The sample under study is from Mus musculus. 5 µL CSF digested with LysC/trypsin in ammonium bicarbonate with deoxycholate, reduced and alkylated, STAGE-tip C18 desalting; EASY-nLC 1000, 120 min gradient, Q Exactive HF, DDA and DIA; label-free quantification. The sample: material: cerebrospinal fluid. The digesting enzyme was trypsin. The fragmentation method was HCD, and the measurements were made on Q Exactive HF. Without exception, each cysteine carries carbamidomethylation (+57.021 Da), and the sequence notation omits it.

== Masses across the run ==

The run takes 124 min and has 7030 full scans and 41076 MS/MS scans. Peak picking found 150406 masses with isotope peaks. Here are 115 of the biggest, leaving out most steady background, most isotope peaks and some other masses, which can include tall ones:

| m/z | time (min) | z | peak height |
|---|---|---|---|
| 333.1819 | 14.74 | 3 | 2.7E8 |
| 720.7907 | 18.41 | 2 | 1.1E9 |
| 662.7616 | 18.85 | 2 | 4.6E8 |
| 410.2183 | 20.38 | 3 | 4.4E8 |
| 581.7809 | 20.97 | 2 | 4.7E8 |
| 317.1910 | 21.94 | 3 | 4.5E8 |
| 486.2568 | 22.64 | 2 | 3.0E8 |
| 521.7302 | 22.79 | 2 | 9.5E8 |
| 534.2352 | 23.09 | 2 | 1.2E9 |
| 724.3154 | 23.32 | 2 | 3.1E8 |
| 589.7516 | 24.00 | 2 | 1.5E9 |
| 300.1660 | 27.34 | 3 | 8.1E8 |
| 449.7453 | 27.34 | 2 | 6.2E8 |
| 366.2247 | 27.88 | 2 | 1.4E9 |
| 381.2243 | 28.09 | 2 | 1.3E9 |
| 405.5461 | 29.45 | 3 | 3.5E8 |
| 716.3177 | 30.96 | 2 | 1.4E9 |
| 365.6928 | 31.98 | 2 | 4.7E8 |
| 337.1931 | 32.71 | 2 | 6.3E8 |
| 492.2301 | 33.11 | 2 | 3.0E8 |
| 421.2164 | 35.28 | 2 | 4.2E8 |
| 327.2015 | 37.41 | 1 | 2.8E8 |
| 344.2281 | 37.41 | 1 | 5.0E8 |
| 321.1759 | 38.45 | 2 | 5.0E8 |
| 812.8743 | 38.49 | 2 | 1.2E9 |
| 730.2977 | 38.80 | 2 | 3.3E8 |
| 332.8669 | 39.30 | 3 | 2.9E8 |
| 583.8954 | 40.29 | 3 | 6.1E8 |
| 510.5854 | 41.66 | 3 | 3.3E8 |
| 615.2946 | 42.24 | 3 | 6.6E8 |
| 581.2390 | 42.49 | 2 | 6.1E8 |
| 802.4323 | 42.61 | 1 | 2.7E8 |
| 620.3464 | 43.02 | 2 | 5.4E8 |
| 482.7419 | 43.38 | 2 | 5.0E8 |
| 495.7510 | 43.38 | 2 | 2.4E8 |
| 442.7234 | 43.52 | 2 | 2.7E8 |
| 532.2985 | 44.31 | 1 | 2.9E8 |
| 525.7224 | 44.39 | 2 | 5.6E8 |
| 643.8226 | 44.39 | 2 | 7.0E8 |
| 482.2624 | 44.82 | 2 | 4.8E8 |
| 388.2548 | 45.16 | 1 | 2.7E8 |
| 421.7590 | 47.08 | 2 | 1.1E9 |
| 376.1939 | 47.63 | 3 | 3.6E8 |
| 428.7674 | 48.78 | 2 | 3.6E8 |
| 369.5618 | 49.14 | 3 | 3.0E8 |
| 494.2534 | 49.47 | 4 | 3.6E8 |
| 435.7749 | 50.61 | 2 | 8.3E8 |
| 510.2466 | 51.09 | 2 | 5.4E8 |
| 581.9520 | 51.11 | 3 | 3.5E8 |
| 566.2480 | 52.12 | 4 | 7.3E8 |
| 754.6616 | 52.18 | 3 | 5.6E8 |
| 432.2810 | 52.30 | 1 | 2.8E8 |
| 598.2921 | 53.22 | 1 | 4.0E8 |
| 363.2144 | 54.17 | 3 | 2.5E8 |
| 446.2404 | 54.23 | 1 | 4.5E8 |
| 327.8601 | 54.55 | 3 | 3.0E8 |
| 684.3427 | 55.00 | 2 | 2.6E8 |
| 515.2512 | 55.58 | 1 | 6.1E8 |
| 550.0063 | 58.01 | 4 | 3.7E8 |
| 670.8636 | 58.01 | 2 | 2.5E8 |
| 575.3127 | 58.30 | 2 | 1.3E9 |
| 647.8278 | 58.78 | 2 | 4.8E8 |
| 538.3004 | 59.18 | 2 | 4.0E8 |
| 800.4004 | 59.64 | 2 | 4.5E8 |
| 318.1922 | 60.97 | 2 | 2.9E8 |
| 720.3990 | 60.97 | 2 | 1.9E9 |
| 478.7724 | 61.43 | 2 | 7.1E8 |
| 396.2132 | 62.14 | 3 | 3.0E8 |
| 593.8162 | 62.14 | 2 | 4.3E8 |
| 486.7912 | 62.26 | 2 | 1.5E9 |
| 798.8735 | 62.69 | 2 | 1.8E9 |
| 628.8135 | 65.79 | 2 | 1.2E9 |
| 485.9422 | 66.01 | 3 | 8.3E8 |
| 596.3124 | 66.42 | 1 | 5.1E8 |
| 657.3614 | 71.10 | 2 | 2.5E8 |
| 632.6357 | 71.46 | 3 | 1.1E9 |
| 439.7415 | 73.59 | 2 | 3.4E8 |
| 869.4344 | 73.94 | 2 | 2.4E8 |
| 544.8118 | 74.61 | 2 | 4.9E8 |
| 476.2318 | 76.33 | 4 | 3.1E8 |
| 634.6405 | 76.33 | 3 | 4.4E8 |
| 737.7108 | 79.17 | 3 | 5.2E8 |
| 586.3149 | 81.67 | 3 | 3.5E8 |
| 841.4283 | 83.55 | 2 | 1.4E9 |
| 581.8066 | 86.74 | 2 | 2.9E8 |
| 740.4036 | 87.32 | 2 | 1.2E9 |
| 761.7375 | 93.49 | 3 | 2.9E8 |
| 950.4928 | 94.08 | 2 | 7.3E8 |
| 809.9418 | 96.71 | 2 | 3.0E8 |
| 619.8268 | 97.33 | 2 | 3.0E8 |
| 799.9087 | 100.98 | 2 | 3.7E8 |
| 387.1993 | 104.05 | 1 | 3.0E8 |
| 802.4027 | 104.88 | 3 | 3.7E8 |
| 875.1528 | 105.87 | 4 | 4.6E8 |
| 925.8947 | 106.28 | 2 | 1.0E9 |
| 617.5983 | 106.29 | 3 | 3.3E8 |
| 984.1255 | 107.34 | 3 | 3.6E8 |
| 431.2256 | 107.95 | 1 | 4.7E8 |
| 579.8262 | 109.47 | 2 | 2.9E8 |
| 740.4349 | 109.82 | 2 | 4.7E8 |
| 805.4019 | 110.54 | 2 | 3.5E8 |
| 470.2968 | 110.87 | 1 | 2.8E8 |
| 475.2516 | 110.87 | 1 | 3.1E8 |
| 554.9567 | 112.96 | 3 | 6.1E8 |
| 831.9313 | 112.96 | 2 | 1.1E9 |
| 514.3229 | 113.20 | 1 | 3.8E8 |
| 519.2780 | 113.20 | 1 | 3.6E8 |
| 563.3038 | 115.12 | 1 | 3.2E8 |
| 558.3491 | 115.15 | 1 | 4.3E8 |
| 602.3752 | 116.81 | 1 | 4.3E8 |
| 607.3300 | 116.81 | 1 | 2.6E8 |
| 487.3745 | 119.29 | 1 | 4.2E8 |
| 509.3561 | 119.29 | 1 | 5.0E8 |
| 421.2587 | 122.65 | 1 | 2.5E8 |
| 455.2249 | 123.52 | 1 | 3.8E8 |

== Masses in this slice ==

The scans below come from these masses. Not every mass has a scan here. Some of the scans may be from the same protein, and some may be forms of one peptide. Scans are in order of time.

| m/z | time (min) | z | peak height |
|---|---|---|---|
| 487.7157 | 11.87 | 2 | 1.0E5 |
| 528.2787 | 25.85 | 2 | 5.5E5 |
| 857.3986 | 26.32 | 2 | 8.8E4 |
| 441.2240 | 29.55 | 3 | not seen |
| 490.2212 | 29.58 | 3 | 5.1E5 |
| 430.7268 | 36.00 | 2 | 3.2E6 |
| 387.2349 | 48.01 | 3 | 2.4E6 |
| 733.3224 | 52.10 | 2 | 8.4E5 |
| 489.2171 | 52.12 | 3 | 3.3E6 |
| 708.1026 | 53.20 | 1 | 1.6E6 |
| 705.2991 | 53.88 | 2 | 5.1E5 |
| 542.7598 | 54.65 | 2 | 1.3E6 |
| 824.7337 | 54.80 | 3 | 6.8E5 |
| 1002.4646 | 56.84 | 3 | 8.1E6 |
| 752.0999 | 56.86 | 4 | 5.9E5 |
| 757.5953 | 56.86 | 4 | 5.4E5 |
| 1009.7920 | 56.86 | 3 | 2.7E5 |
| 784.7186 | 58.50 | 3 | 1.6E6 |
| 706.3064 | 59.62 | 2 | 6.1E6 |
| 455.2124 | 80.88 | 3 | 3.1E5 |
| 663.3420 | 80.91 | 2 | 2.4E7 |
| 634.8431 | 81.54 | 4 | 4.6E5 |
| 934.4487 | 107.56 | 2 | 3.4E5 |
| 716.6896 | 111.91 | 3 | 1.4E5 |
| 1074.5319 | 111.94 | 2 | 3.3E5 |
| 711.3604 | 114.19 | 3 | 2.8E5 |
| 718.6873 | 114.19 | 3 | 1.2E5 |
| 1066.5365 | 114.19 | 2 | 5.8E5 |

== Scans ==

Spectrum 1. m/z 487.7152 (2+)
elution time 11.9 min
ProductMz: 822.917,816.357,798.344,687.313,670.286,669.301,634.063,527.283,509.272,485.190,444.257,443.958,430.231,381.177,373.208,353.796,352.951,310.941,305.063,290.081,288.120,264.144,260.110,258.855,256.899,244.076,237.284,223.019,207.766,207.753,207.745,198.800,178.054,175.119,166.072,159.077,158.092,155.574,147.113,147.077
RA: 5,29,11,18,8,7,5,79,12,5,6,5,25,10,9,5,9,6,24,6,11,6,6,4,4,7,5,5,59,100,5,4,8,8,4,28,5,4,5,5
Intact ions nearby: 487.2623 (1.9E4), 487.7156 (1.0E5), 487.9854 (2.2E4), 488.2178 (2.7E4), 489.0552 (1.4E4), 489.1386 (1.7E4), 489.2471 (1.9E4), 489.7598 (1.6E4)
Best match: SAECPGPEK
Match probability: 99%
From: Fetuin-B (Fetub, Q9QXC1)
Identified fragments: y1 = 147.113, b2 = 159.077, y5(2+) = 264.144, b3 = 288.120, EC internal = 290.081, y3 = 373.208, PGPE internal = 381.177, y4 = 430.231, y5-18 = 509.272, y5 = 527.283, y6-18 = 669.301, y6-17 = 670.286, y6 = 687.313, y7-18 = 798.344, y7 = 816.357

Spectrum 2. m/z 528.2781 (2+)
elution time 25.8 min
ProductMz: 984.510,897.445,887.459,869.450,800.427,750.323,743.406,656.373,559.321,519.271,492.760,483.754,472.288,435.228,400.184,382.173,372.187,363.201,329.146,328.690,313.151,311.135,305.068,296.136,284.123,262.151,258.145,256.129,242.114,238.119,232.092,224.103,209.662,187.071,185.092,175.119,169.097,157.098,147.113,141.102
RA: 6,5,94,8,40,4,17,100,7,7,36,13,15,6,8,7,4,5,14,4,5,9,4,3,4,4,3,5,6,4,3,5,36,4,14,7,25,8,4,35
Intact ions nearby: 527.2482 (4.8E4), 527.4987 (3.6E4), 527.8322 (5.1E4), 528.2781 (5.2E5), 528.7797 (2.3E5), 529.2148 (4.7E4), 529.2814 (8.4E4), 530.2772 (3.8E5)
Best match: APSGSPSPISR
Match probability: 99%
From: A disintegrin and metalloproteinase with thrombospondin motifs 4 (Adamts4, Q8BNJ2)
Identified fragments: a2 = 141.102, PS-28 internal = 157.098, b2 = 169.097, y1 = 175.119, PS internal = 185.092, PSG-18 internal = 224.103, SGS internal = 232.092, b3-18 = 238.119, PSG internal = 242.114, b3 = 256.129, y2 = 262.151, b4 = 313.151, y6(2+) = 328.690, PSGS internal = 329.146, y7-18(2+) = 363.201, a5 = 372.187, b5-18 = 382.173, b5 = 400.184, y9-18(2+) = 435.228, y4 = 472.288, y10-18(2+) = 483.754, y10(2+) = 492.760, precursor-18(2+) = 519.271, y5 = 559.321, y6 = 656.373, y7 = 743.406, y8 = 800.427, y9-18 = 869.450, y9 = 887.459, y10 = 984.510

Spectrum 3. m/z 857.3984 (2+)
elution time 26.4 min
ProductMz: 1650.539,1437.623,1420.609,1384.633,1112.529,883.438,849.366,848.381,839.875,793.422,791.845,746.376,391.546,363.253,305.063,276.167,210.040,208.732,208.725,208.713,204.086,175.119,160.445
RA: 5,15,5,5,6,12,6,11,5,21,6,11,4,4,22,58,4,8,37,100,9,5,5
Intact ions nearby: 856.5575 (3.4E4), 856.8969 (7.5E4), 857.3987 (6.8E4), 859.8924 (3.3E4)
Best match: LGGEDETQHNQLDTR selected as M+1
Match probability: 90%
From: Disintegrin and metalloproteinase domain-containing protein 22 (Adam22, Q9R1V6)
Identified fragments: y1 = 175.119, y2 = 276.167, y6 = 746.376, y14-17(2+) = 791.845, precursor-17(2+) = 848.381, y7 = 883.438, b13-17 = 1420.609, b13 = 1437.623

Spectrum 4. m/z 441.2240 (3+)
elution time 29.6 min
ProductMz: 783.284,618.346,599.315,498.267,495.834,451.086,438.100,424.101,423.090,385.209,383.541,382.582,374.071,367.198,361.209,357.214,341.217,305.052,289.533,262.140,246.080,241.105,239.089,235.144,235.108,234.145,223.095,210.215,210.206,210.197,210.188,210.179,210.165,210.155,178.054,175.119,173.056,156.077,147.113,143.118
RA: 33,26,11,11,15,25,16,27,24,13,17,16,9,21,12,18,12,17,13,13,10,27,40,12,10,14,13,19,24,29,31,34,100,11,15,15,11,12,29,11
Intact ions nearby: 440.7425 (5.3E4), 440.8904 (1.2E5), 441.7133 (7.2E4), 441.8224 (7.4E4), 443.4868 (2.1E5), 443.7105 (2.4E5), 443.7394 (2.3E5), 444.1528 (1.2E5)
Best match: GDPGGPQLTHVDK selected as M+1
Match probability: 90%
From: Disintegrin and metalloproteinase domain-containing protein 22 (Adam22, Q9R1V6)
Identified fragments: y1 = 147.113, b2 = 173.056, y2 = 262.140, y3 = 361.209, y11(3+) = 383.541, y4 = 498.267, y5 = 599.315

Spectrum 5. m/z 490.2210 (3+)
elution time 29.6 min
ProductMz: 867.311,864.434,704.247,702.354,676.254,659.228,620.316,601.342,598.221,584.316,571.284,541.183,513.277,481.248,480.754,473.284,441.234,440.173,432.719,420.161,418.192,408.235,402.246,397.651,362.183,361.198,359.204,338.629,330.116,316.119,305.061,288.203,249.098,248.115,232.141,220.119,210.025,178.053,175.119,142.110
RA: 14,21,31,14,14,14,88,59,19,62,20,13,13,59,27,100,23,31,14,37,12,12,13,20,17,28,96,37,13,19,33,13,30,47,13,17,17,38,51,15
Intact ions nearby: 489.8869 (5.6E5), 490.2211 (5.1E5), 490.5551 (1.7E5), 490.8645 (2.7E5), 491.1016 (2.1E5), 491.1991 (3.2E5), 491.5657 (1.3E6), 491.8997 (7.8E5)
Best match: GGEHCYYQGQIR selected as M+1
Match probability: 99%
From: Disintegrin and metalloproteinase domain-containing protein 22 (Adam22, Q9R1V6)
Identified fragments: y1 = 175.119, y2 = 288.203, y4 = 473.284, b5 = 541.183, y5-17 = 584.316, y5 = 601.342, a6 = 676.254, b6 = 704.247, b7 = 867.311

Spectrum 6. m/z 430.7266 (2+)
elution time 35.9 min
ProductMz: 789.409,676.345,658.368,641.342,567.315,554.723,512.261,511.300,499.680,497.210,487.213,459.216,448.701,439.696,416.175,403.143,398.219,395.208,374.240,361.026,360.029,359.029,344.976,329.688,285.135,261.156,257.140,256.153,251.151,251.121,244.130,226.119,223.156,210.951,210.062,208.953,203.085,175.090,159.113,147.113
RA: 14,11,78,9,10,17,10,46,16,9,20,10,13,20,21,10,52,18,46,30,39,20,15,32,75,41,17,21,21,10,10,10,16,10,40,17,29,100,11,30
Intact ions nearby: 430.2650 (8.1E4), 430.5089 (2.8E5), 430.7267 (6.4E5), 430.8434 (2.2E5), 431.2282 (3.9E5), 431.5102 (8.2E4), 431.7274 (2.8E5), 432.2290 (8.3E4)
Best match: AMFHINK
Match probability: 99%
From: Fetuin-B (Fetub, Q9QXC1)
Identified fragments: y1 = 147.113, a2 = 175.090, b2 = 203.085, HI-28 internal = 223.156, y2-17 = 244.130, HI internal = 251.151, y4(2+) = 256.153, FH-28 internal = 257.140, y2 = 261.156, FH internal = 285.135, y5(2+) = 329.688, y3 = 374.240, y6(2+) = 395.208, FHI internal = 398.219, MFH internal = 416.175, a4 = 459.216, b4 = 487.213, y4 = 511.300, FHIN internal = 512.261, y5-17 = 641.342, y5 = 658.368, y6 = 789.409

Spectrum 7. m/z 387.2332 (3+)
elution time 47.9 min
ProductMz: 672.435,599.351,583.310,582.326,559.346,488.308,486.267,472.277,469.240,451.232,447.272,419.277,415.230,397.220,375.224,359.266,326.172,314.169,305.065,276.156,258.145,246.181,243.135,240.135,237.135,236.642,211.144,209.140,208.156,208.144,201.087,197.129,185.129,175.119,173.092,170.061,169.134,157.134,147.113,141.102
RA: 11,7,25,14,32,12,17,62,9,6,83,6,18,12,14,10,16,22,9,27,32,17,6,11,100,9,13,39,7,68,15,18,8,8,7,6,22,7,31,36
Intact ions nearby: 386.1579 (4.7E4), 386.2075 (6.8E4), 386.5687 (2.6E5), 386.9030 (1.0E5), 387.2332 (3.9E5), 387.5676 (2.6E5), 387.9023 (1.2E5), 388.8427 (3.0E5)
Best match: HVPLIQPVEK
Match probability: 99%
From: Fetuin-B (Fetub, Q9QXC1)
Identified fragments: y1 = 147.113, VP-28 internal = 169.134, VP internal = 197.129, a2 = 209.140, PL internal = 211.144, y4(2+) = 236.642, b2 = 237.135, y2-18 = 258.145, y2 = 276.156, PVE internal = 326.172, y3 = 375.224, a4 = 419.277, b4 = 447.272, y4 = 472.277, y5-18 = 582.326, y5-17 = 583.310

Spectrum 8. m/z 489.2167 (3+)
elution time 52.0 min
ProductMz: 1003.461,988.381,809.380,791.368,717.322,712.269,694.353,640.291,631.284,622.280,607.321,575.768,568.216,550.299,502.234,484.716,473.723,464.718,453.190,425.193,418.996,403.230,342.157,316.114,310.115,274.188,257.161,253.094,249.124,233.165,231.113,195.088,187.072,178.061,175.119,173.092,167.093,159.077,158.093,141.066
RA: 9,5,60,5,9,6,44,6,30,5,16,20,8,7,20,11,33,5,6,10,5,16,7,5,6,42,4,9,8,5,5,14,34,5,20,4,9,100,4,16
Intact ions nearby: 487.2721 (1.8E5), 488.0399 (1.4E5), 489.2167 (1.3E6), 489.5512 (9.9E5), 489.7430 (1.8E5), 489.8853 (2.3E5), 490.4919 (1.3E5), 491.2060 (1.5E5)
Best match: DAEFGHDSGFEVR
Match probability: 99%
From: Amyloid-beta precursor protein (App, P12023)
Identified fragments: y1-17 = 158.093, a2 = 159.077, GH-28 internal = 167.093, y1 = 175.119, b2 = 187.072, GH internal = 195.088, HD internal = 253.094, y2-17 = 257.161, y2 = 274.188, GHD internal = 310.115, b3 = 316.114, FGH internal = 342.157, y3 = 403.230, y8-18(2+) = 464.718, y8(2+) = 473.723, y9(2+) = 502.234, y4 = 550.299, y10(2+) = 575.768, y5 = 607.321, y11-18(2+) = 631.284, y11(2+) = 640.291, y6 = 694.353, y7-18 = 791.368, y7 = 809.380, y9 = 1003.461

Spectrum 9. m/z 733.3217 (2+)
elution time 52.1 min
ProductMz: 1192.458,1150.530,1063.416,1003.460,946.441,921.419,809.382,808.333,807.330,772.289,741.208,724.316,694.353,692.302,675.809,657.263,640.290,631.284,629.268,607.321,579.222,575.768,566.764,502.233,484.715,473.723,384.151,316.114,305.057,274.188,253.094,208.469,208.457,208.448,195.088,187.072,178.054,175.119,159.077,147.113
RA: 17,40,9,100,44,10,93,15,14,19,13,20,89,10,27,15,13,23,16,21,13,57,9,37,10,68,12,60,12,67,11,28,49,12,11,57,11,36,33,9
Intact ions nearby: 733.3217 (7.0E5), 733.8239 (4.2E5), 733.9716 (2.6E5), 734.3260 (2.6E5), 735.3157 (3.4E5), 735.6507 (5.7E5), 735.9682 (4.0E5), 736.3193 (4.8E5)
The same neutral mass as scan 8, at another charge and at about the same time. The peaks in common include that scan's y5, y6, y7, y8(2+), y9, y9(2+), y10(2+) and y11(2+).
Best match: DAEFGHDSGFEVR
Match probability: 99%
From: Amyloid-beta precursor protein (App, P12023)
Identified fragments: a2 = 159.077, y1 = 175.119, b2 = 187.072, GH internal = 195.088, HD internal = 253.094, y2 = 274.188, b3 = 316.114, y8(2+) = 473.723, y9(2+) = 502.233, y10-18(2+) = 566.764, y10(2+) = 575.768, y5 = 607.321, a6 = 629.268, y11-18(2+) = 631.284, y11(2+) = 640.290, b6 = 657.263, y12(2+) = 675.809, y6 = 694.353, precursor-18(2+) = 724.316, b7 = 772.289, y7 = 809.382, y8 = 946.441, y9 = 1003.460, b10 = 1063.416, y10 = 1150.530, b11 = 1192.458

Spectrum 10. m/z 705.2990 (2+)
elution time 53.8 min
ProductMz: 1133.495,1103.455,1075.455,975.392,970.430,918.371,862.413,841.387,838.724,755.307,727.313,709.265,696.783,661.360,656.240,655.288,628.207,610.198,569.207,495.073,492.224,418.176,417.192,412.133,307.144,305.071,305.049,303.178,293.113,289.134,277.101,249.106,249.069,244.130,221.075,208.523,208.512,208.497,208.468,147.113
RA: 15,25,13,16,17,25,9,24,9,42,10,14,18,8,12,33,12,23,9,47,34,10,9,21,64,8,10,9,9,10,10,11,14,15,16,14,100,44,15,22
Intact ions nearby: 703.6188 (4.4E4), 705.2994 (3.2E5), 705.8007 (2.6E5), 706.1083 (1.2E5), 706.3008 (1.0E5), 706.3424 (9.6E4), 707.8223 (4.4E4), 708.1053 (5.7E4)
Best match: not identified

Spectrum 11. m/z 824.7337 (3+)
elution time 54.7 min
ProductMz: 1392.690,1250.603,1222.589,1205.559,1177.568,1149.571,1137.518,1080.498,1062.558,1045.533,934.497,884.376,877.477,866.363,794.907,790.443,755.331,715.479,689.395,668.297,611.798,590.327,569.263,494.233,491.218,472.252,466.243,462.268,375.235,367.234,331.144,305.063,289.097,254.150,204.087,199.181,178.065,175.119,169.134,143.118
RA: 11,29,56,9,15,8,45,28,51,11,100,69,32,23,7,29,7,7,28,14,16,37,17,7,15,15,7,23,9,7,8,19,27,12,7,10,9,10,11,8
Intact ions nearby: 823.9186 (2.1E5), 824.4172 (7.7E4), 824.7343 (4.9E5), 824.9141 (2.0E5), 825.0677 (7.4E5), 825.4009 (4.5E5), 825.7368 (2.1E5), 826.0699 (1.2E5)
Best match: SLQHSDSEPVGICQGSTVQSSLR
Match probability: 99%
From: Fetuin-B (Fetub, Q9QXC1)
Identified fragments: y1 = 175.119, PVG internal = 254.150, CQ internal = 289.097, GIC internal = 331.144, PVGI internal = 367.234, y3 = 375.235, y4 = 462.268, b4 = 466.243, b9(2+) = 491.218, b11(2+) = 569.263, y5 = 590.327, y11(2+) = 611.798, b6 = 668.297, y6 = 689.395, b7 = 755.331, y7 = 790.443, y15(2+) = 794.907, b8-18 = 866.363, y8 = 877.477, b8 = 884.376, y9 = 934.497, y10-17 = 1045.533, y10 = 1062.558, b10 = 1080.498, b11 = 1137.518, y11-17 = 1205.559, y11 = 1222.589, b12 = 1250.603, y13 = 1392.690

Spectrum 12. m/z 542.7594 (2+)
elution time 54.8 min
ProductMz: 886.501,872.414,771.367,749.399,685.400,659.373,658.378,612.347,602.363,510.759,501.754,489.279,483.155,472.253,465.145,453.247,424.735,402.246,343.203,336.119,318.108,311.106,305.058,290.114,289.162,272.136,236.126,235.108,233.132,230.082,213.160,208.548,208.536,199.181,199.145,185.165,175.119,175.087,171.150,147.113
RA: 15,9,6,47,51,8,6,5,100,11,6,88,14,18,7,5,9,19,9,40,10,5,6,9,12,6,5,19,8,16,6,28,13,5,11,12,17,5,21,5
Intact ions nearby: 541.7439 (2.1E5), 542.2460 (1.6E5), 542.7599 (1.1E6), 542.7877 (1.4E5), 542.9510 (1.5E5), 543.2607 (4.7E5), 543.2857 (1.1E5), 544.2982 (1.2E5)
Best match: DGYM(+15.99)LSLNR
Match probability: 99%
From: Fetuin-B (Fetub, Q9QXC1)
Identified fragments: y1 = 175.119, y2-17 = 272.136, y2 = 289.162, YM(+15.99) internal = 311.106, b3-18 = 318.108, b3 = 336.119, y3 = 402.246, b4-18 = 465.145, y4-17 = 472.253, b4 = 483.155, y4 = 489.279, precursor-64(2+) = 510.759, y5 = 602.363, y6-64 = 685.400, y6 = 749.399

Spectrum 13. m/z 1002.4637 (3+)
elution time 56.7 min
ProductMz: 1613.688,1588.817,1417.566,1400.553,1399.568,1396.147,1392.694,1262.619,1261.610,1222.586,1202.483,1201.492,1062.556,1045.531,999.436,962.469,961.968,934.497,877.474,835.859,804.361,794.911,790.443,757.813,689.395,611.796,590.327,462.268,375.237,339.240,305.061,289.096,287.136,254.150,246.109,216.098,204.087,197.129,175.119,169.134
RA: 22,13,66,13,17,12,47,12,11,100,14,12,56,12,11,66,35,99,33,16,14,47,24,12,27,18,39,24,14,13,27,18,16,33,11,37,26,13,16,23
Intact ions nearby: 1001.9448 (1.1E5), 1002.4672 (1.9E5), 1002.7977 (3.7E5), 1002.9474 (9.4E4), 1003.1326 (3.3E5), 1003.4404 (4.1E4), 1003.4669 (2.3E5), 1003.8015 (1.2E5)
Relative to scan 11, the neutral mass is about 533.19 Da heavier. Recurring here: scan 11's y7, y8, y9, y10, y11, y11(2+), y13 and y15(2+). Moved by the same mass, divided by the ion's charge: scan 11's b4 to 999.436 (b9 here), b6 to 1201.492 (b11 here), b8 to 1417.566 (b13 here), b9(2+) to 757.813 (b14(2+) here), b10 to 1613.688 (b15 here).
Best match: SQASCSLQHSDSEPVGICQGSTVQSSLR
Match probability: 99%
From: Fetuin-B (Fetub, Q9QXC1)
Identified fragments: PV-28 internal = 169.134, y1 = 175.119, PV internal = 197.129, b2 = 216.098, GST internal = 246.109, PVG internal = 254.150, b3 = 287.136, CQ internal = 289.096, y3 = 375.237, y4 = 462.268, y5 = 590.327, y11(2+) = 611.796, y6 = 689.395, b14(2+) = 757.813, y7 = 790.443, y15(2+) = 794.911, b16(2+) = 835.859, y8 = 877.474, y9 = 934.497, b9 = 999.436, y10-17 = 1045.531, y10 = 1062.556, b11 = 1201.492, y11 = 1222.586, y13 = 1392.694, b13-18 = 1399.568, b13-17 = 1400.553, b13 = 1417.566, y15 = 1588.817, b15 = 1613.688

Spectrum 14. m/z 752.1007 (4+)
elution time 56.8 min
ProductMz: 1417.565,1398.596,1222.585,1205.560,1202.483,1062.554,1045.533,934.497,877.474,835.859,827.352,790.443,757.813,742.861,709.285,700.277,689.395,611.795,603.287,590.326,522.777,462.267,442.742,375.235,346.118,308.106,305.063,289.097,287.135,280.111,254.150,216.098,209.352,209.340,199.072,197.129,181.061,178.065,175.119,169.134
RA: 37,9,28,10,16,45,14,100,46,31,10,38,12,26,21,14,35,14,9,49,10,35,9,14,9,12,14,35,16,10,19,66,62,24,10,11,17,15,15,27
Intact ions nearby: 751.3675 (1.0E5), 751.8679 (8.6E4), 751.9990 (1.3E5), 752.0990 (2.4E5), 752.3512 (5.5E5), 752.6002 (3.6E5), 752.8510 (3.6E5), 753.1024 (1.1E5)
Same neutral mass as scan 13, in a different charge state and at about the same time. The peaks in common include that scan's y5, y6, y7, y8, y9, y10, y11 and y11(2+).
Best match: SQASCSLQHSDSEPVGICQGSTVQSSLR
Match probability: 99%
From: Fetuin-B (Fetub, Q9QXC1)
Identified fragments: PV-28 internal = 169.134, y1 = 175.119, PV internal = 197.129, b2-17 = 199.072, b2 = 216.098, PVG internal = 254.150, b3 = 287.135, CQ internal = 289.097, CQG internal = 346.118, y3 = 375.235, y4 = 462.267, y10-18(2+) = 522.777, y5 = 590.326, y11-17(2+) = 603.287, y11(2+) = 611.795, y6 = 689.395, b13-18(2+) = 700.277, b13(2+) = 709.285, b14(2+) = 757.813, y7 = 790.443, b16-17(2+) = 827.352, b16(2+) = 835.859, y8 = 877.474, y9 = 934.497, y10-17 = 1045.533, y10 = 1062.554, y11-17 = 1205.560, y11 = 1222.585, b13 = 1417.565

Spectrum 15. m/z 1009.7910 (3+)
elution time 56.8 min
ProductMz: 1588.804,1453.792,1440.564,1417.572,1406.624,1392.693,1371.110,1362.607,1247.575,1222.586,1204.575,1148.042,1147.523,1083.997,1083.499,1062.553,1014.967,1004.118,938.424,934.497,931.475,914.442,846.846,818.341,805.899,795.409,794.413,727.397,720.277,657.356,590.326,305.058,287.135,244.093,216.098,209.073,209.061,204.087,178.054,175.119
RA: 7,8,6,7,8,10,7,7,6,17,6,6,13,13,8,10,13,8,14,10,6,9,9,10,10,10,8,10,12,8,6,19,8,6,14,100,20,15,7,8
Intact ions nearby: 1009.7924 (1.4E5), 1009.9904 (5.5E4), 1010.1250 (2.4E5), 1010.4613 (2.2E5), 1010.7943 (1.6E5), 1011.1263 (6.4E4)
Compared with scan 14, the neutral mass is about 21.98 Da heavier. Recurring here: that scan's b2, b3, y1, y5, y9, y10 and y11. Moved by the same mass, divided by the ion's charge: scan 14's b13(2+) to 720.277, b16(2+) to 846.846.
Best match: SQASCSLQHSDSEPVGICQGSTVQSSLR plus a sodium ion in place of a proton (+21.982 Da), site not determined
Match probability: 90%
From: Fetuin-B (Fetub, Q9QXC1)
Identified fragments: y1 = 175.119, b2 = 216.098, b3 = 287.135, y5 = 590.326, b13(2+) = 720.277, b15(2+) = 818.341, b16(2+) = 846.846, y9 = 934.497, precursor-17(3+) = 1004.118, y19(2+) = 1014.967, y10 = 1062.553, y20(2+) = 1083.499, y20(2+)+i = 1083.997, y21(2+) = 1147.523, y11-18 = 1204.575, y11 = 1222.586, y23(2+) = 1247.575, y25-17(2+) = 1362.607, y25(2+) = 1371.110, y13 = 1392.693, y26(2+) = 1406.624, y15 = 1588.804

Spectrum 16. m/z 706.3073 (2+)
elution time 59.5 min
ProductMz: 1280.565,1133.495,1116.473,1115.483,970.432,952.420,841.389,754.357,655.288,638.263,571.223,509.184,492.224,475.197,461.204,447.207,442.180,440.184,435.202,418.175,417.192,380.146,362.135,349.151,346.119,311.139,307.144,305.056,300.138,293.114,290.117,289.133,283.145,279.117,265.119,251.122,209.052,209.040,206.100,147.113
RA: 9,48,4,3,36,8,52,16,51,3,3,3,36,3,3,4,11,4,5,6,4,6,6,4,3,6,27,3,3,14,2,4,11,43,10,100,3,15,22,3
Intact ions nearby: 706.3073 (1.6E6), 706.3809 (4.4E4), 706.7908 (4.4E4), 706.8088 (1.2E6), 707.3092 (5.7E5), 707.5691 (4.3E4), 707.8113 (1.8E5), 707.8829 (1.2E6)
Best match: MFYESVYGQCK
Match probability: 99%
From: Fetuin-B (Fetub, Q9QXC1)
Identified fragments: y1 = 147.113, a2 = 251.122, YE-28 internal = 265.119, b2 = 279.117, FY-28 internal = 283.145, y2-18 = 289.133, y2-17 = 290.117, YE internal = 293.114, y2 = 307.144, FY internal = 311.139, GQC internal = 346.119, YGQ internal = 349.151, YES-18 internal = 362.135, YES internal = 380.146, y3-18 = 417.192, y3-17 = 418.175, y3 = 435.202, FYE internal = 440.184, b3 = 442.180, y4-17 = 475.197, y4 = 492.224, YGQC internal = 509.184, b4 = 571.223, y5-17 = 638.263, y5 = 655.288, y6 = 754.357, y7 = 841.389, y8-18 = 952.420, y8 = 970.432, y9-18 = 1115.483, y9-17 = 1116.473, y9 = 1133.495, y10 = 1280.565

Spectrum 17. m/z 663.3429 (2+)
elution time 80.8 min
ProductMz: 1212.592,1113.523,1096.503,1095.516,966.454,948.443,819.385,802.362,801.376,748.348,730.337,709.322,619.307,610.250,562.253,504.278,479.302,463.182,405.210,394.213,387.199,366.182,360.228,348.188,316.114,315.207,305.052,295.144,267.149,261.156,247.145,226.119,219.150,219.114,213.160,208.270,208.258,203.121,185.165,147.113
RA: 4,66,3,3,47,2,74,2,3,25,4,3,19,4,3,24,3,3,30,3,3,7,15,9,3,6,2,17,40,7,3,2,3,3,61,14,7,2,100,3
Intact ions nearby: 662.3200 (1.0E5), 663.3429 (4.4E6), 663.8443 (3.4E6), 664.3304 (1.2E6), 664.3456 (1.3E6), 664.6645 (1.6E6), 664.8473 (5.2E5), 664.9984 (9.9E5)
Best match: LVFFAEDVGSNK
Match probability: 99%
From: Amyloid-beta precursor protein (App, P12023)
Identified fragments: y1 = 147.113, a2 = 185.165, b2 = 213.160, FA internal = 219.114, VF-28 internal = 219.150, VF internal = 247.145, y2 = 261.156, FF-28 internal = 267.149, FF internal = 295.144, AED internal = 316.114, y3 = 348.188, b3 = 360.228, FFA internal = 366.182, y4-18 = 387.199, VFF internal = 394.213, y4 = 405.210, FAED internal = 463.182, y5 = 504.278, y6 = 619.307, y7-18 = 730.337, y7 = 748.348, y8-18 = 801.376, y8-17 = 802.362, y8 = 819.385, y9-18 = 948.443, y9 = 966.454, y10-18 = 1095.516, y10-17 = 1096.503, y10 = 1113.523, y11 = 1212.592

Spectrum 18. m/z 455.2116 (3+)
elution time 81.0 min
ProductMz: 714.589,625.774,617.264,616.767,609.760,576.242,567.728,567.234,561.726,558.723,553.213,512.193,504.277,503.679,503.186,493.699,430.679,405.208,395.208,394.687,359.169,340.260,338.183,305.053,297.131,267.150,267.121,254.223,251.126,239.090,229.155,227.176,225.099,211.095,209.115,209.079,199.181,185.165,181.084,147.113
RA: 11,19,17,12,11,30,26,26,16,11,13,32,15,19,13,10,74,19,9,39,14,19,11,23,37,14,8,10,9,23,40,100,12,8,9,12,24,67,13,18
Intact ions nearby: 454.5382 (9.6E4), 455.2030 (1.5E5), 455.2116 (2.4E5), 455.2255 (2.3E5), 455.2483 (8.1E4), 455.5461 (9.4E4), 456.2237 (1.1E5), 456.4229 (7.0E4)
Best match: LVFFAEDVGSNK with a calcium ion in place of two protons (+37.947 Da); the site is not settled
Match probability: 40%
From: Amyloid-beta precursor protein (App, P12023), if the peptide is right
Identified fragments: y1 = 147.113, a2 = 185.165, y4 = 405.208, y9-18(2+) = 493.699, y5 = 504.277, y10-18(2+) = 567.234, y10-17(2+) = 567.728, y10(2+) = 576.242, y11-18(2+) = 616.767, y11-17(2+) = 617.264, y11(2+) = 625.774

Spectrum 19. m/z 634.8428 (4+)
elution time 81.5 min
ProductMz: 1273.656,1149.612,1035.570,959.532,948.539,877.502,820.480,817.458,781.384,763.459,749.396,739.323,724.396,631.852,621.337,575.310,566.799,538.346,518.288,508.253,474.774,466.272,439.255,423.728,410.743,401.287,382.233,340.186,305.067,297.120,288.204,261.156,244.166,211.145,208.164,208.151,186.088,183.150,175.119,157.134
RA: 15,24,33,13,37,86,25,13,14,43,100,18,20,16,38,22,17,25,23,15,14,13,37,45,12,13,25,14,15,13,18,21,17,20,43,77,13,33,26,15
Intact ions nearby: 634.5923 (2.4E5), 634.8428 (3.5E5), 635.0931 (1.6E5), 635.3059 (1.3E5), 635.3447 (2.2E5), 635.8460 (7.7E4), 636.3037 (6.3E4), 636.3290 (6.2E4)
Best match: GAELHLQPLEGGALNSAGGPGAHILR selected as M+1
Match probability: 99%
From: A disintegrin and metalloproteinase with thrombospondin motifs 4 (Adamts4, Q8BNJ2)
Identified fragments: y1 = 175.119, PL-28 internal = 183.150, GGA internal = 186.088, PL internal = 211.145, y2 = 288.204, PLE internal = 340.186, y7(2+) = 382.233, y3 = 401.287, y8(2+) = 410.743, b8(2+) = 423.728, y9(2+) = 439.255, y10(2+) = 474.774, b5 = 508.253, y11(2+) = 518.288, y4 = 538.346, y12-17(2+) = 566.799, y12(2+) = 575.310, b6 = 621.337, y13(2+) = 631.852, y16(2+) = 724.396, b7 = 749.396, y7 = 763.459, y8 = 820.480, y9 = 877.502, y10 = 948.539, b9 = 959.532, y11 = 1035.570, y12 = 1149.612, b13 = 1273.656

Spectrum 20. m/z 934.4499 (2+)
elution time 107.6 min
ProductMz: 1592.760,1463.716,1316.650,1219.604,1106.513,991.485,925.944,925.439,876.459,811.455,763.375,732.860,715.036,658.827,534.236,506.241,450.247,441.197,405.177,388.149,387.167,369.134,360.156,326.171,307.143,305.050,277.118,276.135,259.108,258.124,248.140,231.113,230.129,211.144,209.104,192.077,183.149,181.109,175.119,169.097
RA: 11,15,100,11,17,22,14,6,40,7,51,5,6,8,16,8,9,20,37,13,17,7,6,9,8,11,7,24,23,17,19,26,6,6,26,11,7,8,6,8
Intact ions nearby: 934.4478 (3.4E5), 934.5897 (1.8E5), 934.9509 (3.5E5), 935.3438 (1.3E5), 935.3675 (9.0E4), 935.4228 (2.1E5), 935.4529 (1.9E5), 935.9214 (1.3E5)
Best match: QFEFPLDDLPSEFQR
Match probability: 99%
From: Disintegrin and metalloproteinase domain-containing protein 22 (Adam22, Q9R1V6)
Identified fragments: y1 = 175.119, PL-28 internal = 183.149, PL internal = 211.144, a2 = 248.140, b2-18 = 258.124, b2-17 = 259.108, b2 = 276.135, FE internal = 277.118, PLD internal = 326.171, b3-18 = 387.167, b3-17 = 388.149, b3 = 405.177, PLDD internal = 441.197, y3 = 450.247, b4-18 = 534.236, y11(2+) = 658.827, y6 = 763.375, y7 = 876.459, precursor-18(2+) = 925.439, y8 = 991.485, y9 = 1106.513, y10 = 1219.604, y11 = 1316.650, y12 = 1463.716, y13 = 1592.760

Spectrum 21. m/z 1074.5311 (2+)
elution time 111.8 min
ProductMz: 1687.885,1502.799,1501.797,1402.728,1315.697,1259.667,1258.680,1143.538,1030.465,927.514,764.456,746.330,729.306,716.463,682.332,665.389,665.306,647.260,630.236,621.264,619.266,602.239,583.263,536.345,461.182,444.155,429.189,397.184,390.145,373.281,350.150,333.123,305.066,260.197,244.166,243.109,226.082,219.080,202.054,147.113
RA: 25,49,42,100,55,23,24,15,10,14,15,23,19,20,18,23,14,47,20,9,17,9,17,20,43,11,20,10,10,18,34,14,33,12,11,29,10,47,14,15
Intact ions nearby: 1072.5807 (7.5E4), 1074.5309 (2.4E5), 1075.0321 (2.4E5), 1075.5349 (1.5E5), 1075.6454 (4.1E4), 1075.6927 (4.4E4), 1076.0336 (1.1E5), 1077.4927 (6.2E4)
Best match: AM(+15.99)NQWVSGPAYYVEYLIK
Match probability: 99%
From: Fetuin-B (Fetub, Q9QXC1)
Identified fragments: y1 = 147.113, b2 = 219.080, NQ internal = 243.109, y2 = 260.197, b3 = 333.123, y3 = 373.281, M(+15.99)NQ internal = 390.145, b4-64 = 397.184, NQW internal = 429.189, b4-17 = 444.155, b4 = 461.182, y4 = 536.345, b5-64 = 583.263, a5 = 619.266, b5-17 = 630.236, b5 = 647.260, y5 = 665.389, b6-64 = 682.332, b6-17 = 729.306, b6 = 746.330, y6 = 764.456, y7 = 927.514, y10 = 1258.680, y11 = 1315.697, y12 = 1402.728, y13 = 1501.797, y13+i = 1502.799, y14 = 1687.885

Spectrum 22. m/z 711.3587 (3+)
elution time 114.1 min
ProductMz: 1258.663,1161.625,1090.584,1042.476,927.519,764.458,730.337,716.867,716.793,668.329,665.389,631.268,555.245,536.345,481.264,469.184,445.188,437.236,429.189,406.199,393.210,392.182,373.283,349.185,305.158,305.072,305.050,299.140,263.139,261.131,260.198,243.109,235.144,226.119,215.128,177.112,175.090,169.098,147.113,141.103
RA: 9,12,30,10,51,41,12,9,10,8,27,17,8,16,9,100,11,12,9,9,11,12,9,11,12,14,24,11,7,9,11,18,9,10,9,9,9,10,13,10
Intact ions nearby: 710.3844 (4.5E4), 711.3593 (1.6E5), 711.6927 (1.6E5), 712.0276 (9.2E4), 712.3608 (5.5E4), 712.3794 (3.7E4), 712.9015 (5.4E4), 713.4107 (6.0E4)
Against scan 21, this peptide measures about 15.99 Da lighter. The peaks in common include scan 21's y1, y2, y3, y4, y5, y6 and y7. Shifted by that mass: that scan's b4 to 445.188, b5 to 631.268, b6 to 730.337.
Best match: AMNQWVSGPAYYVEYLIK
Match probability: 99%
From: Fetuin-B (Fetub, Q9QXC1)
Identified fragments: PA-28 internal = 141.103, y1 = 147.113, PA internal = 169.098, a2 = 175.090, GPA internal = 226.119, YV-28 internal = 235.144, NQ internal = 243.109, y2 = 260.198, YV internal = 263.139, y3 = 373.283, YVE internal = 392.182, EYL internal = 406.199, NQW internal = 429.189, b4 = 445.188, y4 = 536.345, YYVE internal = 555.245, b5 = 631.268, y5 = 665.389, b6 = 730.337, y6 = 764.458, y7 = 927.519, b10 = 1042.476, y8 = 1090.584, y9 = 1161.625

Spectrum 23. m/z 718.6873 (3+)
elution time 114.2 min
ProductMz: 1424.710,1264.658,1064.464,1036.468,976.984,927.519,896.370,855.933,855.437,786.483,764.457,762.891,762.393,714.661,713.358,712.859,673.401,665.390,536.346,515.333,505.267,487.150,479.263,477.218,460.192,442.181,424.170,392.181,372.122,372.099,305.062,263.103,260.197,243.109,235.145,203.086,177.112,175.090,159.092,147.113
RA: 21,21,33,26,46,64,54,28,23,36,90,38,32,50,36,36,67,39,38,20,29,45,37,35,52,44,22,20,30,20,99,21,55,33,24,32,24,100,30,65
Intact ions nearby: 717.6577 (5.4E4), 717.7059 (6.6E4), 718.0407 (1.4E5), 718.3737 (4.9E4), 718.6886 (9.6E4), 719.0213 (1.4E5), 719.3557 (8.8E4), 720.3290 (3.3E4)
Best match: unassigned

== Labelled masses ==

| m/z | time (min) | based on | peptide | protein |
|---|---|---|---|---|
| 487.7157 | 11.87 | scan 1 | SAECPGPEK | Fetub |
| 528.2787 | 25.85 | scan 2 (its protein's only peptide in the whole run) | APSGSPSPISR | Adamts4 (rests on one peptide) |
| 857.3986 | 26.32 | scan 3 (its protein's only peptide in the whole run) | LGGEDETQHNQLDTR selected as M+1 | Adam22 (rests on one peptide) |
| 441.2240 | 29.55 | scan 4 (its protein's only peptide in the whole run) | GDPGGPQLTHVDK selected as M+1 | Adam22 (rests on one peptide) |
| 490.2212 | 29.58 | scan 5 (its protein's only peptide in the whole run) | GGEHCYYQGQIR selected as M+1 | Adam22 (rests on one peptide) |
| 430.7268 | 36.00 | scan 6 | AMFHINK | Fetub |
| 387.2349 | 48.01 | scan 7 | HVPLIQPVEK | Fetub |
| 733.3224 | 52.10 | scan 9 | DAEFGHDSGFEVR | App |
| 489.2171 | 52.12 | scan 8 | DAEFGHDSGFEVR | App |
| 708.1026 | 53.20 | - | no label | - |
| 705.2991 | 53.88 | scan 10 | no label | - |
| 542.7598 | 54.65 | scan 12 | DGYM(+15.99)LSLNR | Fetub |
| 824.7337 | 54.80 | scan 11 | SLQHSDSEPVGICQGSTVQSSLR | Fetub |
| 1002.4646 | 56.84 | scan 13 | SQASCSLQHSDSEPVGICQGSTVQSSLR | Fetub |
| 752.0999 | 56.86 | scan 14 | SQASCSLQHSDSEPVGICQGSTVQSSLR | Fetub |
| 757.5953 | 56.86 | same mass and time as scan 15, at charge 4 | SQASCSLQHSDSEPVGICQGSTVQSSLR with a sodium ion in place of a proton (+21.982 Da); the site is not settled | Fetub |
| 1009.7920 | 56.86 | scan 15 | SQASCSLQHSDSEPVGICQGSTVQSSLR + a sodium ion in place of a proton (+21.982 Da) (site open) | Fetub |
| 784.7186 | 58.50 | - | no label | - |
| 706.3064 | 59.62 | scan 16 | MFYESVYGQCK | Fetub |
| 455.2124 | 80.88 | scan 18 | LVFFAEDVGSNK with a calcium ion in place of two protons (+37.947 Da); the site is not settled (only a guess) | App, if the peptide is right |
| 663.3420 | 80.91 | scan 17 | LVFFAEDVGSNK | App |
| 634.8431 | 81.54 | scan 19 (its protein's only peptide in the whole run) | GAELHLQPLEGGALNSAGGPGAHILR selected as M+1 | Adamts4 (rests on one peptide) |
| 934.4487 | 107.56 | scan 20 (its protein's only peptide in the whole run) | QFEFPLDDLPSEFQR | Adam22 (rests on one peptide) |
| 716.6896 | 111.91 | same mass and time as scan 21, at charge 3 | AM(+15.99)NQWVSGPAYYVEYLIK | Fetub |
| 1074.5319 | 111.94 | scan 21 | AM(+15.99)NQWVSGPAYYVEYLIK | Fetub |
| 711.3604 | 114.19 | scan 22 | AMNQWVSGPAYYVEYLIK | Fetub |
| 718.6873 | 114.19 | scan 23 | no label | - |
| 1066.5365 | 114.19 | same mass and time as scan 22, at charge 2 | AMNQWVSGPAYYVEYLIK | Fetub |

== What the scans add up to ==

- Scans 1, 6, 7, 11, 12, 13, 14, 15, 16, 21 and 22: 8 peptides of Fetuin-B (Fetub, Q9QXC1). These scans cover residues 61-69, 111-128, 196-213, 220-257 and 371-379 of its 388 residues.
- Scans 2 and 19: 2 peptides of A disintegrin and metalloproteinase with thrombospondin motifs 4 (Adamts4, Q8BNJ2). These scans cover residues 153-178 and 194-204 of its 833 residues.
- Scans 3, 4, 5 and 20: 4 peptides of Disintegrin and metalloproteinase domain-containing protein 22 (Adam22, Q9R1V6). These scans cover residues 57-71, 74-86, 129-140 and 190-204 of its 904 residues.
- Scans 8, 9 and 17: 2 peptides of Amyloid-beta precursor protein (App, P12023). These scans cover residues 672-684 and 688-699 of its 770 residues. Scan 18 may belong here too.